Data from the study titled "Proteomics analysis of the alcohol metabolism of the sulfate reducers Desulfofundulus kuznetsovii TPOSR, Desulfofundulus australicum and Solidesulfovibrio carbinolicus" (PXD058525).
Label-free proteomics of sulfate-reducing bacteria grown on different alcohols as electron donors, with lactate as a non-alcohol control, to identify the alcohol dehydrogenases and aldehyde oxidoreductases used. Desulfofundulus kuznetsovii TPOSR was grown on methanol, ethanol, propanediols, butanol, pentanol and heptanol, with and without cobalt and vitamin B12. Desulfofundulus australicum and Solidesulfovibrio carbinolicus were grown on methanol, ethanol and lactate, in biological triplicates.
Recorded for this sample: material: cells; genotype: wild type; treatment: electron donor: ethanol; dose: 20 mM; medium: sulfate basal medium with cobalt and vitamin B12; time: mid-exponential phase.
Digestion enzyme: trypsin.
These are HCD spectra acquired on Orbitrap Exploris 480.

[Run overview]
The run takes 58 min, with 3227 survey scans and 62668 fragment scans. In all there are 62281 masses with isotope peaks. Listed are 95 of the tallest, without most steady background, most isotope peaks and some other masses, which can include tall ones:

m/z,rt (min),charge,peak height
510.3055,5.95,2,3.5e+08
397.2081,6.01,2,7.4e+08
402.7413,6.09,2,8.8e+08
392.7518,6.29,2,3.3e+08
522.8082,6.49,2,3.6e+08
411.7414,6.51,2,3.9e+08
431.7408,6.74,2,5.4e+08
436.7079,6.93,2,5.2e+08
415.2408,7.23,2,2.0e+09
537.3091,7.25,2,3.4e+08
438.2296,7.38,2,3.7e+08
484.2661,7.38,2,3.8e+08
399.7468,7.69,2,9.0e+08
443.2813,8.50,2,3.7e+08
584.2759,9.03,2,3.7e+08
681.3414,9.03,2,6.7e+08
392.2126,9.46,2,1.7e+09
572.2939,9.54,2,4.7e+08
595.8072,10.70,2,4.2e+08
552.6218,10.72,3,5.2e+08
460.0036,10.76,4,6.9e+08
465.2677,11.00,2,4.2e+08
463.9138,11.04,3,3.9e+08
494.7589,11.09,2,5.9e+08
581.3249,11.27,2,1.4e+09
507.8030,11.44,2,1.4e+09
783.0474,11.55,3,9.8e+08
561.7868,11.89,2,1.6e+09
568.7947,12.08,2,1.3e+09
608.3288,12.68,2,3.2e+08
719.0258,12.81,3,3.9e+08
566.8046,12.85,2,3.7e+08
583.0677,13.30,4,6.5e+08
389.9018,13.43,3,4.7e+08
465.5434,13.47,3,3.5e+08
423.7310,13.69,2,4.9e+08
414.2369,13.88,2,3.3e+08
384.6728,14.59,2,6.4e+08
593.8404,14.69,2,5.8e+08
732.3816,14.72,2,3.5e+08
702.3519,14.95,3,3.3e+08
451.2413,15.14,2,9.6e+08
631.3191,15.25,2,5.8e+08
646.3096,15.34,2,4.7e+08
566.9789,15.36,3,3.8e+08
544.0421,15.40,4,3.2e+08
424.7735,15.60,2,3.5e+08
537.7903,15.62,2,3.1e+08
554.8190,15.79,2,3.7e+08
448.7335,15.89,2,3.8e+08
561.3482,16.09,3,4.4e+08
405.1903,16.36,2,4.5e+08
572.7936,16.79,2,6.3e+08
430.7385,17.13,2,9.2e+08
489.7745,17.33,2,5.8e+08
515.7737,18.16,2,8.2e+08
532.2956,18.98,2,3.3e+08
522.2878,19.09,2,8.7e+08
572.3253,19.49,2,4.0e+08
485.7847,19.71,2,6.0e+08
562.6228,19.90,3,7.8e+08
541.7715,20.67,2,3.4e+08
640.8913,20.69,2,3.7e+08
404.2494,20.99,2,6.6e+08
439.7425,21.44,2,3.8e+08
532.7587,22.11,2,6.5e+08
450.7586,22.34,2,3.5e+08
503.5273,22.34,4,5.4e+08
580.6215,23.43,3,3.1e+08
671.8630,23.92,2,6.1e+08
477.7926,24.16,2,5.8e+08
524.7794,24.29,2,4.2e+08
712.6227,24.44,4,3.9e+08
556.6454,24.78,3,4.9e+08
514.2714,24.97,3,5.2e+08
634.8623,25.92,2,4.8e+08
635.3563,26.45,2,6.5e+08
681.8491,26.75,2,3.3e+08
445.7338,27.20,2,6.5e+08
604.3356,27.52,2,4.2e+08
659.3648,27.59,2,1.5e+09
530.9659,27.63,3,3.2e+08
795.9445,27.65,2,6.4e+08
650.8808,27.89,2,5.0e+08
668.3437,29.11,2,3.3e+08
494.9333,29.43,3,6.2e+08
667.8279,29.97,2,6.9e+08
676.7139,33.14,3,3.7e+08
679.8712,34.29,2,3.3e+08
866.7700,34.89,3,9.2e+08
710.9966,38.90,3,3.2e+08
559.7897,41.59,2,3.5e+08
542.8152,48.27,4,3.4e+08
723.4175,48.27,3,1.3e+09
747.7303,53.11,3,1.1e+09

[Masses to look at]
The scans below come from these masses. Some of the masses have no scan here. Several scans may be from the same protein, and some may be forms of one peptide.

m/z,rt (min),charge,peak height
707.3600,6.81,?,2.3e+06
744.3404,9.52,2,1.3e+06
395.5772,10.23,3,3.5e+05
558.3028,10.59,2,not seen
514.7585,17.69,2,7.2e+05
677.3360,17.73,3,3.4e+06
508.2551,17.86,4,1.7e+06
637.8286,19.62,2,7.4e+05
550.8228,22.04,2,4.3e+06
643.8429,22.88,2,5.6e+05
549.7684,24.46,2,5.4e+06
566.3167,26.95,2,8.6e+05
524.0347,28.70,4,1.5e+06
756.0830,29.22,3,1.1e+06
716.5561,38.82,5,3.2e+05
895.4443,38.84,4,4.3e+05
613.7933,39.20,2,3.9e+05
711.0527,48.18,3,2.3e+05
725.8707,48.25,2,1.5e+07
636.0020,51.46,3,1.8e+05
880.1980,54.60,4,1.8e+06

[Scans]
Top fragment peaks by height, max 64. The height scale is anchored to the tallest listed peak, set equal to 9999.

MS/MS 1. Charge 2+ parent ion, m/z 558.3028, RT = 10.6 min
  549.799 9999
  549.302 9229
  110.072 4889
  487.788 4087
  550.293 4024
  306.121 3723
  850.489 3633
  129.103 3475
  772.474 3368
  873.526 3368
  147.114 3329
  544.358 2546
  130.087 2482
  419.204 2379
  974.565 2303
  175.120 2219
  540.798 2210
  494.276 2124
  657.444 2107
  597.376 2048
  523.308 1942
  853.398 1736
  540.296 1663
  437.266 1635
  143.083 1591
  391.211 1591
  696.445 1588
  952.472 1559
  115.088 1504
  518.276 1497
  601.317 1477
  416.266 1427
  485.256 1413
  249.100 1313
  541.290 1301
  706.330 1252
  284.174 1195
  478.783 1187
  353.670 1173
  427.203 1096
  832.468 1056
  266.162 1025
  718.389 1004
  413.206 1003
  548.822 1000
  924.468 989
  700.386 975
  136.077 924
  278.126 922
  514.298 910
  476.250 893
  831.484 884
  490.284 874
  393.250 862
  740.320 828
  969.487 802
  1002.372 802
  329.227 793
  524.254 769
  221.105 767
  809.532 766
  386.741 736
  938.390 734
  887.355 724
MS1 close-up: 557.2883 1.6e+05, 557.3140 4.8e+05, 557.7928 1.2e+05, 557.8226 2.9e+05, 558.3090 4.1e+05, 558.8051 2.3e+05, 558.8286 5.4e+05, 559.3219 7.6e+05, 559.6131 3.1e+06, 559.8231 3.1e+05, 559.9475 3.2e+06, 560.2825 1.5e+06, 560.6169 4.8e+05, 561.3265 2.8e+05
Sequences that fit: {"QHSVRDFVK": "uncertain"}
Peak annotations: immonium H = 110.07 | y1-18 = 129.10 | y1-17 = 130.09 | y1 = 147.11 | b2-17 = 249.10 | b6-17(2+) = 353.67 | y3 = 393.25 | int. RDF = 419.20 | b7-17(2+) = 427.20 | b8-18(2+) = 476.25 | b8(2+) = 485.26 | y8(2+) = 494.28 | int. VRDF = 518.28 | precursor-18(2+) = 549.30 | precursor-17(2+) = 549.80 | b6-17 = 706.33 | y7-18 = 832.47 | y7 = 850.49 | b7-17 = 853.40 | b8-17 = 952.47 | b8 = 969.49
Likely also present: AATTDIKQLR (2+), giving b2 = 143.08 | y1 = 175.12 | y3 = 416.27 | y4 = 544.36 | y5 = 657.44 | y6 = 772.47 | y7 = 873.53 | y8 = 974.57

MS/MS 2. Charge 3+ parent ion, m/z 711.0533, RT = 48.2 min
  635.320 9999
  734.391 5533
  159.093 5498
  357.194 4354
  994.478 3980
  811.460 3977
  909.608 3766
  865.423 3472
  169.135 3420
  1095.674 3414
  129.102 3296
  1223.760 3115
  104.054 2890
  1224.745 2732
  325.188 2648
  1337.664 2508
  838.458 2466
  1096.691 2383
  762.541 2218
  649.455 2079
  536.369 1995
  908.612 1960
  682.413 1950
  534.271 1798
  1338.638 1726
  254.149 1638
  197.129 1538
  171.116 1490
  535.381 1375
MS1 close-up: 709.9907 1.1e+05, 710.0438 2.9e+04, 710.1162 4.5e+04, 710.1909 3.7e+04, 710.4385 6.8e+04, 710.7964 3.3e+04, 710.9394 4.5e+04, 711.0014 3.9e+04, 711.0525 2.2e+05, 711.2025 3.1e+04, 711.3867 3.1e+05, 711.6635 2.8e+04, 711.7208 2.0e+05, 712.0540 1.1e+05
Sequences that fit: {"LGWVPKITLEEMVTEMVR": "secure"}
Peak annotations: immonium M = 104.05 | immonium W = 159.09 | int. VP-28 = 169.14 | b2 = 171.12 | int. VP = 197.13 | b3 = 357.19 | y4 = 534.27 | y5 = 635.32 | int. PKITLE = 682.41 | y6 = 734.39 | y14(2+) = 838.46 | y7 = 865.42 | y8 = 994.48 | y11 = 1337.66

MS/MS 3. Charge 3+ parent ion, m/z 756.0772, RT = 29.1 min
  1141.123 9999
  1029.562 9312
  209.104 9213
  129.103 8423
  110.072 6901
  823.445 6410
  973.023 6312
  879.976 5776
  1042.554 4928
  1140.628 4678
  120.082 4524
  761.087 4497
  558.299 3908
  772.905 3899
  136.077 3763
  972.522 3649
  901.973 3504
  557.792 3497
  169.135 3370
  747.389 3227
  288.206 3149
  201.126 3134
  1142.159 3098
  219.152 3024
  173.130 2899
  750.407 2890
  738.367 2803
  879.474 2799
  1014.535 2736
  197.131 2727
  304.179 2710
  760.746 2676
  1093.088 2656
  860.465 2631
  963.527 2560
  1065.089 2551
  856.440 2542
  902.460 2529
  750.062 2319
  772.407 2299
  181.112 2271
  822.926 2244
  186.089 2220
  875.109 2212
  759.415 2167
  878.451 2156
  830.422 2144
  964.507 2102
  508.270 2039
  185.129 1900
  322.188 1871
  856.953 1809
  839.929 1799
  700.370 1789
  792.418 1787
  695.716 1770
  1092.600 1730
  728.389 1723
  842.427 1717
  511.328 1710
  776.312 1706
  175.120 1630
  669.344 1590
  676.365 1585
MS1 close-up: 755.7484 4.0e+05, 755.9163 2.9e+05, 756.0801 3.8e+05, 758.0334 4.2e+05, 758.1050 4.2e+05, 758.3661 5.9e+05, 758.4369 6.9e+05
Sequences that fit: {"HALWLTGSPIGAIGMSSRPTGR picked at isotope +1": "probable"}
Peak annotations: immonium H = 110.07 | y1 = 175.12 | a2 = 181.11 | b2 = 209.10 | b3-18 = 304.18 | b3 = 322.19 | b4 = 508.27 | y11-18(2+) = 557.79 | b11-18(2+) = 558.30 | y14(2+) = 700.37 | precursor-17(3+) = 750.06 | y16(2+) = 772.41 | y16(2+) 13C = 772.91 | y17(2+) = 822.93 | y18(2+) = 879.47 | y18(2+) 13C = 879.98 | y19(2+) = 972.52 | y19(2+) 13C = 973.02

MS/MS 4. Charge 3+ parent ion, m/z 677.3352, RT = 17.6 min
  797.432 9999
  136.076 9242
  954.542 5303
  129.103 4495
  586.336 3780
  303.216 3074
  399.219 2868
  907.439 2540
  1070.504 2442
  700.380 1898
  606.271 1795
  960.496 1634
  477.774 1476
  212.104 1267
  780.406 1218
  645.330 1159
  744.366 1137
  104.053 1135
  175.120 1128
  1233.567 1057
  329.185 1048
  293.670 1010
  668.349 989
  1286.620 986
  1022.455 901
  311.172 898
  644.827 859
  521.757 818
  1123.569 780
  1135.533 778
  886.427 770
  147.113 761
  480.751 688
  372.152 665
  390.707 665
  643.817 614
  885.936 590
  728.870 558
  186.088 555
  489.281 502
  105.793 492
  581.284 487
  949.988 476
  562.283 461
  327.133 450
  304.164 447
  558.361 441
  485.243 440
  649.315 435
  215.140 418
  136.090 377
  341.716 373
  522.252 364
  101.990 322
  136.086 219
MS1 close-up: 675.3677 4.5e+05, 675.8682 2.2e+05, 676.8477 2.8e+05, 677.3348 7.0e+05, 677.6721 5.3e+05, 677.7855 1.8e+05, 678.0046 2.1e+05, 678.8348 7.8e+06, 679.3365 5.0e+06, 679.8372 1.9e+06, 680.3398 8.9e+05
Sequences that fit: {"MKDAQGIYYYPNPADKR": "secure"}
Peak annotations: immonium M = 104.05 | immonium Y = 136.08 | y1 = 175.12 | int. QG = 186.09 | int. PN = 212.10 | y5(2+) = 293.67 | y2 = 303.22 | int. DAQG = 372.15 | y7-17(2+) = 390.71 | y7(2+) = 399.22 | y8(2+) = 480.75 | y4 = 489.28 | y9(2+) = 562.28 | y5 = 586.34 | y10(2+) = 643.82 | y6 = 700.38 | y12(2+) = 728.87 | y7-17 = 780.41 | y7 = 797.43 | y15(2+) = 885.94 | b8 = 907.44 | y16(2+) = 949.99 | y8 = 960.50 | b9 = 1070.50 | y9 = 1123.57 | b10 = 1233.57 | y10 = 1286.62

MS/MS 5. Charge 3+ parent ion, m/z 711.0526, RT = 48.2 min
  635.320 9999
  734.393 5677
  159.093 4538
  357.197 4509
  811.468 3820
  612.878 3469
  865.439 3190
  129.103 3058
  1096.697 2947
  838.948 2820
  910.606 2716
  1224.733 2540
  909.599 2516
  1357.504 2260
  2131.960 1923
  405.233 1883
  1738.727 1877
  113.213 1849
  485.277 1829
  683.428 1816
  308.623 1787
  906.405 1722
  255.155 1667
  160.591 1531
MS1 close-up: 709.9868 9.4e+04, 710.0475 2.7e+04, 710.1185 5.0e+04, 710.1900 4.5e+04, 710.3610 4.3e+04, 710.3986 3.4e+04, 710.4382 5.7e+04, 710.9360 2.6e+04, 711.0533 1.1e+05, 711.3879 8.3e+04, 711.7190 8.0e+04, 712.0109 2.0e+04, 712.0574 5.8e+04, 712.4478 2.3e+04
Same precursor as scan 2 and at about the same time. Recurring here: that scan's b3, y5, y6 and y7.
Sequences that fit: {"LGWVPKITLEEMVTEMVR": "probable"}
Peak annotations: immonium W = 159.09 | b3 = 357.20 | y3 = 405.23 | y5 = 635.32 | y6 = 734.39 | y7 = 865.44

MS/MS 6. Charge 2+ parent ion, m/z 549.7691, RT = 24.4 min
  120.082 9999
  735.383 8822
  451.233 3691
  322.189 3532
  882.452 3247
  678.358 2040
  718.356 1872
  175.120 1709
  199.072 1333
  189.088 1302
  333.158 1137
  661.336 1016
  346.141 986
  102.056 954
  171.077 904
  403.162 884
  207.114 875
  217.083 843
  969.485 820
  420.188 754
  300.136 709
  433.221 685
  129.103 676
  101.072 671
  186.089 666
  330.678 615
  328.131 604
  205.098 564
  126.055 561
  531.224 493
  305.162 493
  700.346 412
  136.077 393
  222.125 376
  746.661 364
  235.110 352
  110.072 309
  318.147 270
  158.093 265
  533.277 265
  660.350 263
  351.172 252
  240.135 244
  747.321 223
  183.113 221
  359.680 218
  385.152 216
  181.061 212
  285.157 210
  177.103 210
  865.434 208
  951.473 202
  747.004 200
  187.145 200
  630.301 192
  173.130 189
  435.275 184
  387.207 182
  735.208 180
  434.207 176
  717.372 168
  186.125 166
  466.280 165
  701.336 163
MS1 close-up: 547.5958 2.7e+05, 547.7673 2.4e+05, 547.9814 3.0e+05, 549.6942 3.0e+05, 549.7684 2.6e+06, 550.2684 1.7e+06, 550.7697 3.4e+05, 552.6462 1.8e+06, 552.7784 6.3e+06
Sequences that fit: {"ESFGQVEFR": "secure"}
Peak annotations: immonium Q = 101.07 | a1 = 102.06 | immonium F = 120.08 | y1-17 = 158.09 | y1 = 175.12 | int. FG-28 = 177.10 | int. GQ = 186.09 | a2 = 189.09 | b2-18 = 199.07 | int. FG = 205.10 | int. SF-28 = 207.11 | b2 = 217.08 | int. SF = 235.11 | int. GQV = 285.16 | y2-17 = 305.16 | y2 = 322.19 | y5-18(2+) = 330.68 | int. FGQ = 333.16 | b3-18 = 346.14 | y6-17(2+) = 359.68 | b4-18 = 403.16 | int. SFGQ = 420.19 | y3-18 = 433.22 | y3-17 = 434.21 | y3 = 451.23 | b5-18 = 531.22 | y4-17 = 533.28 | y5-18 = 660.35 | y5-17 = 661.34 | y5 = 678.36 | y6-18 = 717.37 | y6-17 = 718.36 | y6 = 735.38 | y7 = 882.45 | y8-18 = 951.47 | y8 = 969.49

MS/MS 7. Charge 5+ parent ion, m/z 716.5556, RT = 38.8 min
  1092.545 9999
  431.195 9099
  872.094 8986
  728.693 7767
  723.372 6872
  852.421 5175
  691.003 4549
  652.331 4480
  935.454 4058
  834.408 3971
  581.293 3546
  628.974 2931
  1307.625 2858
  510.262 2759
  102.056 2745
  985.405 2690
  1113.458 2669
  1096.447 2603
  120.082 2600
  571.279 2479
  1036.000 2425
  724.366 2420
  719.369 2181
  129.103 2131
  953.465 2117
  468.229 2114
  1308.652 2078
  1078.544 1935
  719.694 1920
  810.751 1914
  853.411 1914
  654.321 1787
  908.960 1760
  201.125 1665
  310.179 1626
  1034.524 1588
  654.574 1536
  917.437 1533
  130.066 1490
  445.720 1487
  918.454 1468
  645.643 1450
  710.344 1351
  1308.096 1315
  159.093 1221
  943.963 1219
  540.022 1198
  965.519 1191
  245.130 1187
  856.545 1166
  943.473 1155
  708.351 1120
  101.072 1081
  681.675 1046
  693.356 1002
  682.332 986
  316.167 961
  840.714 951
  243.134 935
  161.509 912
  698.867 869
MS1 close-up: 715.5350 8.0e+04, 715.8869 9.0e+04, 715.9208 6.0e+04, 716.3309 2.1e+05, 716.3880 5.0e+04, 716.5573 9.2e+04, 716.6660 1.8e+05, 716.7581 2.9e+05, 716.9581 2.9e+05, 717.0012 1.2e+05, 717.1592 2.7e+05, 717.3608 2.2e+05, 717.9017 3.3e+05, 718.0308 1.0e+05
Sequences that fit: {"LWNREHPEIWDRHDWIPFADIEAAAAEYK": "probable"}
Peak annotations: immonium E = 102.06 | immonium F = 120.08 | y1-18 = 129.10 | immonium W = 159.09 | int. EI = 243.13 | int. PF = 245.13 | y2 = 310.18 | int. PFA = 316.17 | int. PFAD = 431.20 | y4 = 510.26 | y5 = 581.29 | b14(3+) = 628.97 | y6 = 652.33 | b5-17 = 682.33 | b15(3+) = 691.00 | y7 = 723.37 | b16(3+) = 728.69 | y8-18 = 834.41 | y8 = 852.42 | b20(3+) = 872.09 | y9 = 965.52 | b15(2+) = 1036.00 | b16(2+) = 1092.55 | b20(2+) = 1307.63

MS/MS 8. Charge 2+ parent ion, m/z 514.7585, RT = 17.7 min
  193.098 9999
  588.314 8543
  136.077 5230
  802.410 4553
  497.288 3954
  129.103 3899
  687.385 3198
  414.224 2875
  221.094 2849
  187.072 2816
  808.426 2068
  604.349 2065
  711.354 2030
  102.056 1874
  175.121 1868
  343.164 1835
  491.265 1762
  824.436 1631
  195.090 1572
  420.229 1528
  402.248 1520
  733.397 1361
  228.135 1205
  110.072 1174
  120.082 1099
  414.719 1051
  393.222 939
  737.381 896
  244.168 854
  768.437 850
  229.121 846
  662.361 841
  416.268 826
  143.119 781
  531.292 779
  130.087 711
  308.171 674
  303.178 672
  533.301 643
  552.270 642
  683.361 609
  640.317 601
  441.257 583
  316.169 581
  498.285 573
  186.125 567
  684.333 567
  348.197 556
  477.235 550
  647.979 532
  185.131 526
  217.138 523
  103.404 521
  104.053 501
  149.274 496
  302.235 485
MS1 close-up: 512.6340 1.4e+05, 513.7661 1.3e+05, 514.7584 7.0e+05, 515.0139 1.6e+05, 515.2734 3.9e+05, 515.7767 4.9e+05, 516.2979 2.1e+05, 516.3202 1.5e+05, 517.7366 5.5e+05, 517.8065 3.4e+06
Sequences that fit: {"GYAGKYALEG": "secure"}
Peak annotations: immonium E = 102.06 | immonium Y = 136.08 | y2-18 = 187.07 | a2 = 193.10 | b2 = 221.09 | int. YAL = 348.20 | int. YAGK = 420.23 | b9(2+) = 477.24 | y5 = 552.27 | b6 = 640.32 | y6-18 = 662.36 | a7 = 683.36 | b7 = 711.35 | y7 = 737.38 | y8 = 808.43 | b8 = 824.44
Likely also present: GGLDVGEVGAR (2+), giving y1 = 175.12 | b3 = 228.14 | y3 = 303.18 | b4 = 343.16 | y4 = 402.25 | y5 = 531.29 | y6 = 588.31 | y7 = 687.39 | y8 = 802.41

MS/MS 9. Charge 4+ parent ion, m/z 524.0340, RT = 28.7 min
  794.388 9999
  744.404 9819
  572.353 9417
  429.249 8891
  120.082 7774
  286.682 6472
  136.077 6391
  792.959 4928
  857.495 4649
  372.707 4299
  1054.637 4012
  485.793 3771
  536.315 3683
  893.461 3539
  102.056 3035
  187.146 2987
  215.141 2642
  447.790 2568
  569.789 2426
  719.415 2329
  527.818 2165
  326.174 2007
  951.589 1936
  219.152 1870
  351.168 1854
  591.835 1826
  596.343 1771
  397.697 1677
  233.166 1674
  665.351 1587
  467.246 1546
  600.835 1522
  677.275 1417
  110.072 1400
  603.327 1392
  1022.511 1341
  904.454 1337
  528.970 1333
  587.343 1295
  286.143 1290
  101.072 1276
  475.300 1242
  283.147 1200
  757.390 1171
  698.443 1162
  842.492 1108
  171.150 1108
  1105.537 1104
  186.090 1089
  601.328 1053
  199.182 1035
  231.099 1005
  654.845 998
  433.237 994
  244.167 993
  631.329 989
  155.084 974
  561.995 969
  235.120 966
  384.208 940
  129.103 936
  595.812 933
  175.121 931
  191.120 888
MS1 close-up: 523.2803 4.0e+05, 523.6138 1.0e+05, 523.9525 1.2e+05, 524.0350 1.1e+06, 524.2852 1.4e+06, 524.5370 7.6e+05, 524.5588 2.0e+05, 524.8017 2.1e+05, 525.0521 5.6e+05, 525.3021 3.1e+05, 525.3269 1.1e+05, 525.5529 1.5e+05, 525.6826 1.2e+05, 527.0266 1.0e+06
Sequences that fit: {"YFRPTEVETLLGDPTKAR": "secure"}
Peak annotations: immonium E = 102.06 | immonium F = 120.08 | immonium Y = 136.08 | y1 = 175.12 | int. TL-28 = 187.15 | int. TL = 215.14 | int. TE = 231.10 | a2 = 283.15 | int. LGD = 286.14 | y5(2+) = 286.68 | y7(2+) = 372.71 | b6(2+) = 397.70 | y8(2+) = 429.25 | b3 = 467.25 | y4 = 475.30 | y9(2+) = 485.79 | y10(2+) = 536.32 | y5 = 572.35 | y11-18(2+) = 591.84 | y11(2+) = 600.84 | b5 = 665.35 | y7 = 744.40 | b6 = 794.39 | y8 = 857.50 | b7 = 893.46 | b8 = 1022.51 | b9-18 = 1105.54

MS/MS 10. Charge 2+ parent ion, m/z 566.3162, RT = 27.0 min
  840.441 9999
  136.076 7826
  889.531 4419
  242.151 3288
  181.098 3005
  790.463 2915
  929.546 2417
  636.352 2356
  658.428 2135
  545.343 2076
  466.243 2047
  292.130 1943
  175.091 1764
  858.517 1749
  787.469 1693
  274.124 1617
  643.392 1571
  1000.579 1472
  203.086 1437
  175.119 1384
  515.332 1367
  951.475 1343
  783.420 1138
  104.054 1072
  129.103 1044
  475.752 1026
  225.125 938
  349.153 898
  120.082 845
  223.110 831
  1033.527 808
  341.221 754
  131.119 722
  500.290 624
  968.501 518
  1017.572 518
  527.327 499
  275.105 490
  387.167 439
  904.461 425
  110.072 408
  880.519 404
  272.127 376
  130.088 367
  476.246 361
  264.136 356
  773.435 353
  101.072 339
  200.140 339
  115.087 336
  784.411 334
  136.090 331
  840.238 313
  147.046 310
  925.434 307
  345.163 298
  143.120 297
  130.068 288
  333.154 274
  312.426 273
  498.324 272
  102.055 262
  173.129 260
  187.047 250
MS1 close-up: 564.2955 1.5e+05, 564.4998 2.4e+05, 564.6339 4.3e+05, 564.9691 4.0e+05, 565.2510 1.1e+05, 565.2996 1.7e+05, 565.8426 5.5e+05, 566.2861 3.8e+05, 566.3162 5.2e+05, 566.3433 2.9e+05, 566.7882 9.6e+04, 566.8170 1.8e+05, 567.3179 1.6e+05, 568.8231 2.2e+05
Sequences that fit: {"MAAAELGISIR": "secure"}
Peak annotations: immonium E = 102.06 | immonium M = 104.05 | a2 = 175.09 | y1 = 175.12 | b2 = 203.09 | int. AAE = 272.13 | b3 = 274.12 | b4 = 345.16 | y5-18 = 527.33 | y5 = 545.34 | y6 = 658.43 | y7 = 787.47 | y8 = 858.52 | y9 = 929.55 | y10 = 1000.58
Likely also present: YQGFAVGSFR (2+), giving b2 = 292.13 | b3 = 349.15 | y4 = 466.24 | y6 = 636.35 | y7 = 783.42 | y8 = 840.44 | y9 = 968.50

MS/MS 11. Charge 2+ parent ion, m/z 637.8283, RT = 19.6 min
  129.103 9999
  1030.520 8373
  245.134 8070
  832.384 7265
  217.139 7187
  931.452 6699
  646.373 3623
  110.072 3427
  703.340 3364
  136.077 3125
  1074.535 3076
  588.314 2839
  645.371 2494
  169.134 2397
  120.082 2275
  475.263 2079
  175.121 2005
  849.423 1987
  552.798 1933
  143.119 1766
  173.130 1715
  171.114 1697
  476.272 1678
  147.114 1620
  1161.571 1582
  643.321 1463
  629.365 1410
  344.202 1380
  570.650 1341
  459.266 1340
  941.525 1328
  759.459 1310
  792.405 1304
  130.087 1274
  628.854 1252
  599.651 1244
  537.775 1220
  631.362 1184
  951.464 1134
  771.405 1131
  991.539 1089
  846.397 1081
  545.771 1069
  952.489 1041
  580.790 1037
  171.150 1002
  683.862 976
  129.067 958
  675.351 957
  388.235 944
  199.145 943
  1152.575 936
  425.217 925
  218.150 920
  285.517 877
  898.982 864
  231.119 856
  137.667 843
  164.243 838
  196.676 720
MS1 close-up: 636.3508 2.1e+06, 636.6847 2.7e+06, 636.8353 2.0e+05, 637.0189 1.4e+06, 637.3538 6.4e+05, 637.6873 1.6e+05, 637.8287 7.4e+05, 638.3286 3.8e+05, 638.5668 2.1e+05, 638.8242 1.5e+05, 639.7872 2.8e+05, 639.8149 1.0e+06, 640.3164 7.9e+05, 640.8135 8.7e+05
Sequences that fit: {"IMVVEDEAVNR": "secure"}
Peak annotations: y1 = 175.12 | a2 = 217.14 | b2 = 245.13 | b3 = 344.20 | y3 = 388.24 | y4 = 459.27 | y5 = 588.31 | y6 = 703.34 | y7 = 832.38 | y8 = 931.45 | y9 = 1030.52 | y10 = 1161.57

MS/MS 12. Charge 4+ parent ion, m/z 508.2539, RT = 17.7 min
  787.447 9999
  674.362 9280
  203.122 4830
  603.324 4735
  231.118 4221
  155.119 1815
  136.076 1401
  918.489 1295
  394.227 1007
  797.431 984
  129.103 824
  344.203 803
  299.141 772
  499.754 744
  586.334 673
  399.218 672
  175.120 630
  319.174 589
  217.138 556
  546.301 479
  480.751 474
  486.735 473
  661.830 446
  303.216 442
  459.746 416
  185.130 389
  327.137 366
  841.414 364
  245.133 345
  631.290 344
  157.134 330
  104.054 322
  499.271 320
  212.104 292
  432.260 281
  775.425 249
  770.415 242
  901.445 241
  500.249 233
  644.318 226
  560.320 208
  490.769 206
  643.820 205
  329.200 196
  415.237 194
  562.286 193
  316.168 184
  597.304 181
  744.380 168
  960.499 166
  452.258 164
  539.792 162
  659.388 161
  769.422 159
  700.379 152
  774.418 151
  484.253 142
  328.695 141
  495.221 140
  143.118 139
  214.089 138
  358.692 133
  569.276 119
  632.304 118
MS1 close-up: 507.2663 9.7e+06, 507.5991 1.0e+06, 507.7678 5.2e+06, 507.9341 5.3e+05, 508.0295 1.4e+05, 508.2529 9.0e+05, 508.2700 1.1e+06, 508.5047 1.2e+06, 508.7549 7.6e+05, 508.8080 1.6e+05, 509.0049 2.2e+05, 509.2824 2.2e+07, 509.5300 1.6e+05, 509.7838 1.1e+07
The same neutral mass as scan 4, in a different charge state and at about the same time. Recurring here: scan 4's y5, y6, y7, y7(2+), y8, y8(2+), y9(2+) and y10(2+).
Sequences that fit: {"MKDAQGIYYYPNPADKR": "probable"}
Peak annotations: immonium M = 104.05 | immonium Y = 136.08 | y1 = 175.12 | y2 = 303.22 | y7(2+) = 399.22 | y8(2+) = 480.75 | y9(2+) = 562.29 | y5 = 586.33 | b6 = 631.29 | y10(2+) = 643.82 | y10(2+) 13C = 644.32 | y6 = 700.38 | b7 = 744.38 | y7 = 797.43 | y8 = 960.50

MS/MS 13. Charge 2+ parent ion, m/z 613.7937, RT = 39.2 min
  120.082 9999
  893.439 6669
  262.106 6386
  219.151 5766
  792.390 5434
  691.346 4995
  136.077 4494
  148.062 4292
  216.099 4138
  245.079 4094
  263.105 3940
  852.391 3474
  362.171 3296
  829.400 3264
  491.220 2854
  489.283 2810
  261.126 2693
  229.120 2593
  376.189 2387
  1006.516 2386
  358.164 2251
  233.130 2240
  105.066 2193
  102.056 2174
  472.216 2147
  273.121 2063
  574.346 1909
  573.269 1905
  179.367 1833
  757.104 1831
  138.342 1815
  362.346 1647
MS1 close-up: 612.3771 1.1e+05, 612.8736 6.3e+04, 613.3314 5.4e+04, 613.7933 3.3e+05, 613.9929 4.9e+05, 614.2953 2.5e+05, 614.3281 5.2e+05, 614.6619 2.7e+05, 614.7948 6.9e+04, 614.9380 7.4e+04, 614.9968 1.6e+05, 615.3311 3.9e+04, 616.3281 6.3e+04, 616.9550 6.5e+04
Sequences that fit: {"SQGFAVFDLNE": "secure"}
Peak annotations: immonium E = 102.06 | immonium F = 120.08 | y1 = 148.06 | b2 = 216.10 | y2-17 = 245.08 | y2 = 262.11 | b3 = 273.12 | y3-17 = 358.16 | int. VFD = 362.17 | int. FDL = 376.19 | b5 = 491.22 | b6-17 = 573.27 | b8 = 852.39

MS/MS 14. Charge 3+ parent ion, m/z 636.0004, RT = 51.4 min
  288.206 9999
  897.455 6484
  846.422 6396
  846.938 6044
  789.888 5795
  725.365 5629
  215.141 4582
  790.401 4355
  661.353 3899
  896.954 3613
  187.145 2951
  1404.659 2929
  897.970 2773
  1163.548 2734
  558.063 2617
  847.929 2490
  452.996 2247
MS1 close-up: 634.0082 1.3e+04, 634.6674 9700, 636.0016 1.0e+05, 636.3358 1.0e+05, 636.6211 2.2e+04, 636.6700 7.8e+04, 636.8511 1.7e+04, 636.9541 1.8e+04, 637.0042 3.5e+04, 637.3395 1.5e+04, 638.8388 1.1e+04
Sequences that fit: {"ITLEEMVTEMVRADLR": "probable"}
Peak annotations: a2 = 187.15 | b2 = 215.14 | y2 = 288.21 | y12(2+) = 725.37 | y13(2+) = 789.89 | y14(2+) = 846.42 | y15(2+) = 896.95 | y15(2+) 13C = 897.46

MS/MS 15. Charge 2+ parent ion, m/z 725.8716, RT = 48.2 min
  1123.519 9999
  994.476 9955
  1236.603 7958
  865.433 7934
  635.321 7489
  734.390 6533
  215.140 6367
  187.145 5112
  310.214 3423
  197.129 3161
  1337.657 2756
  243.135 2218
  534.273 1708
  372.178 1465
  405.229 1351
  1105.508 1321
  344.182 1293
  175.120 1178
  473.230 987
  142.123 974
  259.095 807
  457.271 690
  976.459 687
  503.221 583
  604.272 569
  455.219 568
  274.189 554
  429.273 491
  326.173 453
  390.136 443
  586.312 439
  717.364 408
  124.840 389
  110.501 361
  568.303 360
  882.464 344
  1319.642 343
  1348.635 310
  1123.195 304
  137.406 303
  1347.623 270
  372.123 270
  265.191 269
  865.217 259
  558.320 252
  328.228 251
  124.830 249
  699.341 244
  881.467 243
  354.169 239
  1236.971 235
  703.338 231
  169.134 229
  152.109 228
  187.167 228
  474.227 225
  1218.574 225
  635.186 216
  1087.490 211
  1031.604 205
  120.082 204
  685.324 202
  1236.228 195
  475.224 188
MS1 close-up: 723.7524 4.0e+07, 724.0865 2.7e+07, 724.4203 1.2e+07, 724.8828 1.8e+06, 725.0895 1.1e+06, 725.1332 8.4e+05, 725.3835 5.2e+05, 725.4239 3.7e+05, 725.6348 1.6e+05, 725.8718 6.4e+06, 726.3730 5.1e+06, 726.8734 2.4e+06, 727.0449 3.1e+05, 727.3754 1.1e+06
Compared with scan 5, this peptide measures about 680.41 Da lighter. Recurring here: scan 5's y3, y5, y6 and y7.
Sequences that fit: {"ITLEEMVTEMVR": "secure"}
Peak annotations: y1 = 175.12 | a2 = 187.15 | b2-18 = 197.13 | b2 = 215.14 | int. LE = 243.14 | int. EE = 259.10 | y2 = 274.19 | b3-18 = 310.21 | int. TLE-18 = 326.17 | b3 = 328.23 | int. TLE = 344.18 | int. LEE-18 = 354.17 | int. EEM-18 = 372.12 | int. LEE = 372.18 | int. EEM = 390.14 | y3 = 405.23 | a4 = 429.27 | b4 = 457.27 | int. TLEE = 473.23 | int. LEEM = 503.22 | y4 = 534.27 | a5 = 558.32 | b5-18 = 568.30 | b5 = 586.31 | y5 = 635.32 | b6-18 = 699.34 | precursor-17(2+) = 717.36 | y6 = 734.39 | y7 = 865.43 | y8-18 = 976.46 | y8 = 994.48 | y9-18 = 1105.51 | y9 = 1123.52 | y10 = 1236.60 | y11-18 = 1319.64 | y11 = 1337.66

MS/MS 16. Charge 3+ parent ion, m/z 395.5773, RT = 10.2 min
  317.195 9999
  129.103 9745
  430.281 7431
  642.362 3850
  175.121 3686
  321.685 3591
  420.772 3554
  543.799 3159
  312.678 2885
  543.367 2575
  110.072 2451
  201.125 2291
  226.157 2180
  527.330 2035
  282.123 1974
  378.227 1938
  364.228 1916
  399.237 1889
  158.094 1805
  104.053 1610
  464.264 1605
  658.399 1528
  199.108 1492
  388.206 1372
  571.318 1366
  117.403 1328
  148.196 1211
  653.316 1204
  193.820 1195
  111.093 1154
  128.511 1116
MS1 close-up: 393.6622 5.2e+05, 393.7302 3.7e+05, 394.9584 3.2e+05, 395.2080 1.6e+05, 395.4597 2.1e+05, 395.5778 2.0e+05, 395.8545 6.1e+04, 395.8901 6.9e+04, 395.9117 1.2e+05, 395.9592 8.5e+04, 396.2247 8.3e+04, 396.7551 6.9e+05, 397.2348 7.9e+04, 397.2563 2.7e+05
Sequences that fit: {"RIEKDLIAAR": "secure"}
Peak annotations: y1-17 = 158.09 | y1 = 175.12 | b5-18(2+) = 312.68 | y3 = 317.20 | b5(2+) = 321.69 | b6(2+) = 378.23 | b3 = 399.24 | y4 = 430.28 | b4 = 527.33 | y5 = 543.37 | b5 = 642.36 | y6 = 658.40

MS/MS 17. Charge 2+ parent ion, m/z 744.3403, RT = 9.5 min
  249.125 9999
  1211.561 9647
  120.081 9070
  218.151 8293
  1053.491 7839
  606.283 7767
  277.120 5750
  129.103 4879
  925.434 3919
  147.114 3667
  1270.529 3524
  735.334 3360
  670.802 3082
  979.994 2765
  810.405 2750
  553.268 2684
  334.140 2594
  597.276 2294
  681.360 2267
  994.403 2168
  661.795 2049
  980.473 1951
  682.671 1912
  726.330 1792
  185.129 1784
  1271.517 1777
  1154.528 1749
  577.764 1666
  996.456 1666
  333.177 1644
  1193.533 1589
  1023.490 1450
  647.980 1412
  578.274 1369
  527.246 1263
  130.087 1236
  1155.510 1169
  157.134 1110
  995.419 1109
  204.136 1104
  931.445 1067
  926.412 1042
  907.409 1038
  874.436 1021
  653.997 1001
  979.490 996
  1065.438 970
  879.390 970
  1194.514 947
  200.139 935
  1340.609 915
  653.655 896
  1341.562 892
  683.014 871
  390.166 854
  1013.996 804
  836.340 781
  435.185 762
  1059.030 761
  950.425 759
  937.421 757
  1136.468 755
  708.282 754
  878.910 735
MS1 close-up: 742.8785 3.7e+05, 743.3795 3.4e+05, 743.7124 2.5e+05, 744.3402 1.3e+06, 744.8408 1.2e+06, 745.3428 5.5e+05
Sequences that fit: {"FEGTGADEKGYDAK": "secure"}
Peak annotations: immonium F = 120.08 | y1-18 = 129.10 | y1-17 = 130.09 | y1 = 147.11 | y2-18 = 200.14 | y2 = 218.15 | a2 = 249.13 | b2 = 277.12 | y3 = 333.18 | b3 = 334.14 | b4 = 435.19 | y10(2+) = 527.25 | y5 = 553.27 | y11(2+) = 577.76 | y12-18(2+) = 597.28 | y12(2+) = 606.28 | y13-18(2+) = 661.80 | y13(2+) = 670.80 | y6 = 681.36 | precursor-18(2+) = 735.33 | y7 = 810.41 | y8-18 = 907.41 | y8 = 925.43 | y9 = 996.46 | y10 = 1053.49 | y11 = 1154.53 | b11 = 1155.51 | y12-18 = 1193.53 | y12-17 = 1194.51 | y12 = 1211.56 | b12 = 1270.53 | y13 = 1340.61 | b13 = 1341.56

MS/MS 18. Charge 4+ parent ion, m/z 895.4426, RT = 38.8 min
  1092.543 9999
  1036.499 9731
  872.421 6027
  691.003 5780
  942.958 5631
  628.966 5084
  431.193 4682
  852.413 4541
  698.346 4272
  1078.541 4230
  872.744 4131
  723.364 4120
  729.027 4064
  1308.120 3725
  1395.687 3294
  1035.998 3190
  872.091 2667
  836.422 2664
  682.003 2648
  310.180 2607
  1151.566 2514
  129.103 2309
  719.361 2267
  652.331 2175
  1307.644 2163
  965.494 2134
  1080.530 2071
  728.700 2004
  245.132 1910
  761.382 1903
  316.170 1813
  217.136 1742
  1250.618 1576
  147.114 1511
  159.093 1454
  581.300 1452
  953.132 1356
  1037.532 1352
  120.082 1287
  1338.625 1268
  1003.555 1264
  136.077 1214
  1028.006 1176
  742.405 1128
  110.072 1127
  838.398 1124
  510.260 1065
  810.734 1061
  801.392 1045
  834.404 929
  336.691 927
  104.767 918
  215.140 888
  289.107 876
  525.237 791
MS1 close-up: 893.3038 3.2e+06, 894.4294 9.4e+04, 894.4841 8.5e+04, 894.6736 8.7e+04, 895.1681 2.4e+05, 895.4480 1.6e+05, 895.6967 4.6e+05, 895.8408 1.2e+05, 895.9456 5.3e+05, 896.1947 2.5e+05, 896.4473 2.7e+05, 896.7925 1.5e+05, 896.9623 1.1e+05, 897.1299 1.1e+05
Same neutral mass as scan 7, at another charge and at about the same time. Shared peaks include that scan's b20(2+), b20(3+), y2, y4, y5, y6, y7 and y8.
Sequences that fit: {"LWNREHPEIWDRHDWIPFADIEAAAAEYK": "secure"}
Peak annotations: immonium H = 110.07 | immonium F = 120.08 | y1-18 = 129.10 | immonium Y = 136.08 | y1 = 147.11 | immonium W = 159.09 | int. PF-28 = 217.14 | int. PF = 245.13 | y2 = 310.18 | int. PFA = 316.17 | int. PFAD = 431.19 | y4 = 510.26 | y5 = 581.30 | b14(3+) = 628.97 | y6 = 652.33 | b15(3+) = 691.00 | y13(2+) = 698.35 | y7 = 723.36 | b16(3+) = 728.70 | y8-18 = 834.40 | b6 = 836.42 | y8 = 852.41 | b20(3+) = 872.09 | b20(3+) 13C = 872.42 | b14(2+) = 942.96 | y9 = 965.49 | b15(2+) = 1036.00 | y10 = 1080.53 | b16(2+) = 1092.54 | y11 = 1151.57 | y21-17(2+) = 1250.62 | b20(2+) = 1307.64 | y13 = 1395.69

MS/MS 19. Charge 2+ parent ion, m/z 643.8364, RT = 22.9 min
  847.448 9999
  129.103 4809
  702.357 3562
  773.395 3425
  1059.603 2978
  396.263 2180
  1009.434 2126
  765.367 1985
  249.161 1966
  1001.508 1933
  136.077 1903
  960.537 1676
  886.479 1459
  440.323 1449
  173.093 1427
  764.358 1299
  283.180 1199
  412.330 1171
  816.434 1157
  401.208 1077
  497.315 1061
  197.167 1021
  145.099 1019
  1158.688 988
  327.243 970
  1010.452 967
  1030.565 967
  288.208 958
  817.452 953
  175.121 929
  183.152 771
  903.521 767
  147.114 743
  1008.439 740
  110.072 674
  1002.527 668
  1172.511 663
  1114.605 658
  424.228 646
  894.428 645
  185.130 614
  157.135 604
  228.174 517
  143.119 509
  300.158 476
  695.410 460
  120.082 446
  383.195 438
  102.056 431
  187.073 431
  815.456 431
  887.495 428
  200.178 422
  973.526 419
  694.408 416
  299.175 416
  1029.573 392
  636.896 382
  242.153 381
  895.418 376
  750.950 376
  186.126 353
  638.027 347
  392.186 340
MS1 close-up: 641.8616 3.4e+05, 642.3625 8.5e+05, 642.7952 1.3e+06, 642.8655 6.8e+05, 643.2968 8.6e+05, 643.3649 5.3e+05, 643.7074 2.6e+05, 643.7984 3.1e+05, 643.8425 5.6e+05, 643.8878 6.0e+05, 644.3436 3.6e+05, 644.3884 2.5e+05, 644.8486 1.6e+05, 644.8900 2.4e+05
Sequences that fit: {"TALDLAGGGQDLR": "probable"}
Peak annotations: a2 = 145.10 | b2 = 173.09 | y1 = 175.12 | int. LAG = 242.15 | y2 = 288.21 | int. LAGG = 299.18 | int. ALD = 300.16 | b4-18 = 383.20 | b4 = 401.21 | y7 = 702.36 | y8 = 773.40 | y9 = 886.48 | y10 = 1001.51 | y11 = 1114.61

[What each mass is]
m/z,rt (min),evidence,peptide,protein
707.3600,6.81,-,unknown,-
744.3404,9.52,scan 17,FEGTGADEKGYDAK,gmd
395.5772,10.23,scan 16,RIEKDLIAAR,histidine kinase (A0A4P6HIE4)
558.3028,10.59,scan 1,QHSVRDFVK (uncertain),"gmd, if the peptide is right"
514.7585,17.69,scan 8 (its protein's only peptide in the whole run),GYAGKYALEG,cobJ (rests on one peptide)
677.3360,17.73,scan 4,MKDAQGIYYYPNPADKR,Uncharacterized protein (A0A4P6HQS7)
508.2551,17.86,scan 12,MKDAQGIYYYPNPADKR,Uncharacterized protein (A0A4P6HQS7)
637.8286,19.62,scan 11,IMVVEDEAVNR,histidine kinase (A0A4P6HIE4)
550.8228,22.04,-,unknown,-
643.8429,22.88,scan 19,TALDLAGGGQDLR,histidine kinase (A0A4P6HIE4)
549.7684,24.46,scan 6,ESFGQVEFR,Uncharacterized protein (A0A4P6HQS7)
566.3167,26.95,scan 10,MAAAELGISIR,gmd
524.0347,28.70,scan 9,YFRPTEVETLLGDPTKAR,gmd
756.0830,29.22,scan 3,HALWLTGSPIGAIGMSSRPTGR picked at isotope +1,histidine kinase (A0A4P6HIE4)
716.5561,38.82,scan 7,LWNREHPEIWDRHDWIPFADIEAAAAEYK,Uncharacterized protein (A0A4P6HQS7)
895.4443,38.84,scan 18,LWNREHPEIWDRHDWIPFADIEAAAAEYK,Uncharacterized protein (A0A4P6HQS7)
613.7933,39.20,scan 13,SQGFAVFDLNE,gmd
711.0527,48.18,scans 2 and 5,LGWVPKITLEEMVTEMVR,gmd
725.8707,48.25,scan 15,ITLEEMVTEMVR,gmd
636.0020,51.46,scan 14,ITLEEMVTEMVRADLR,gmd
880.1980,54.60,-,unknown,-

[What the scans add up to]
- Scans 2, 5, 9, 10, 13, 14, 15 and 17: 7 peptides of GDP-mannose 4,6-dehydratase (gmd, A0A4P6HLG2, Solidesulfovibrio carbinolicus). These scans cover residues 266-290, 302-319, 322-343 and 353-363 of its 363 residues. Scan 1 may belong here too.
- Scans 3, 11, 16 and 19: 4 peptides of histidine kinase (C3Y92_03180, A0A4P6HIE4, Solidesulfovibrio carbinolicus). These scans cover residues 347-359, 368-389, 505-514 and 787-797 of its 911 residues.
- Scans 4, 6, 7, 12 and 18: 3 peptides of Uncharacterized protein (C3Y92_18710, A0A4P6HQS7, Solidesulfovibrio carbinolicus). These scans cover residues 1-17 and 24-61 of its 86 residues.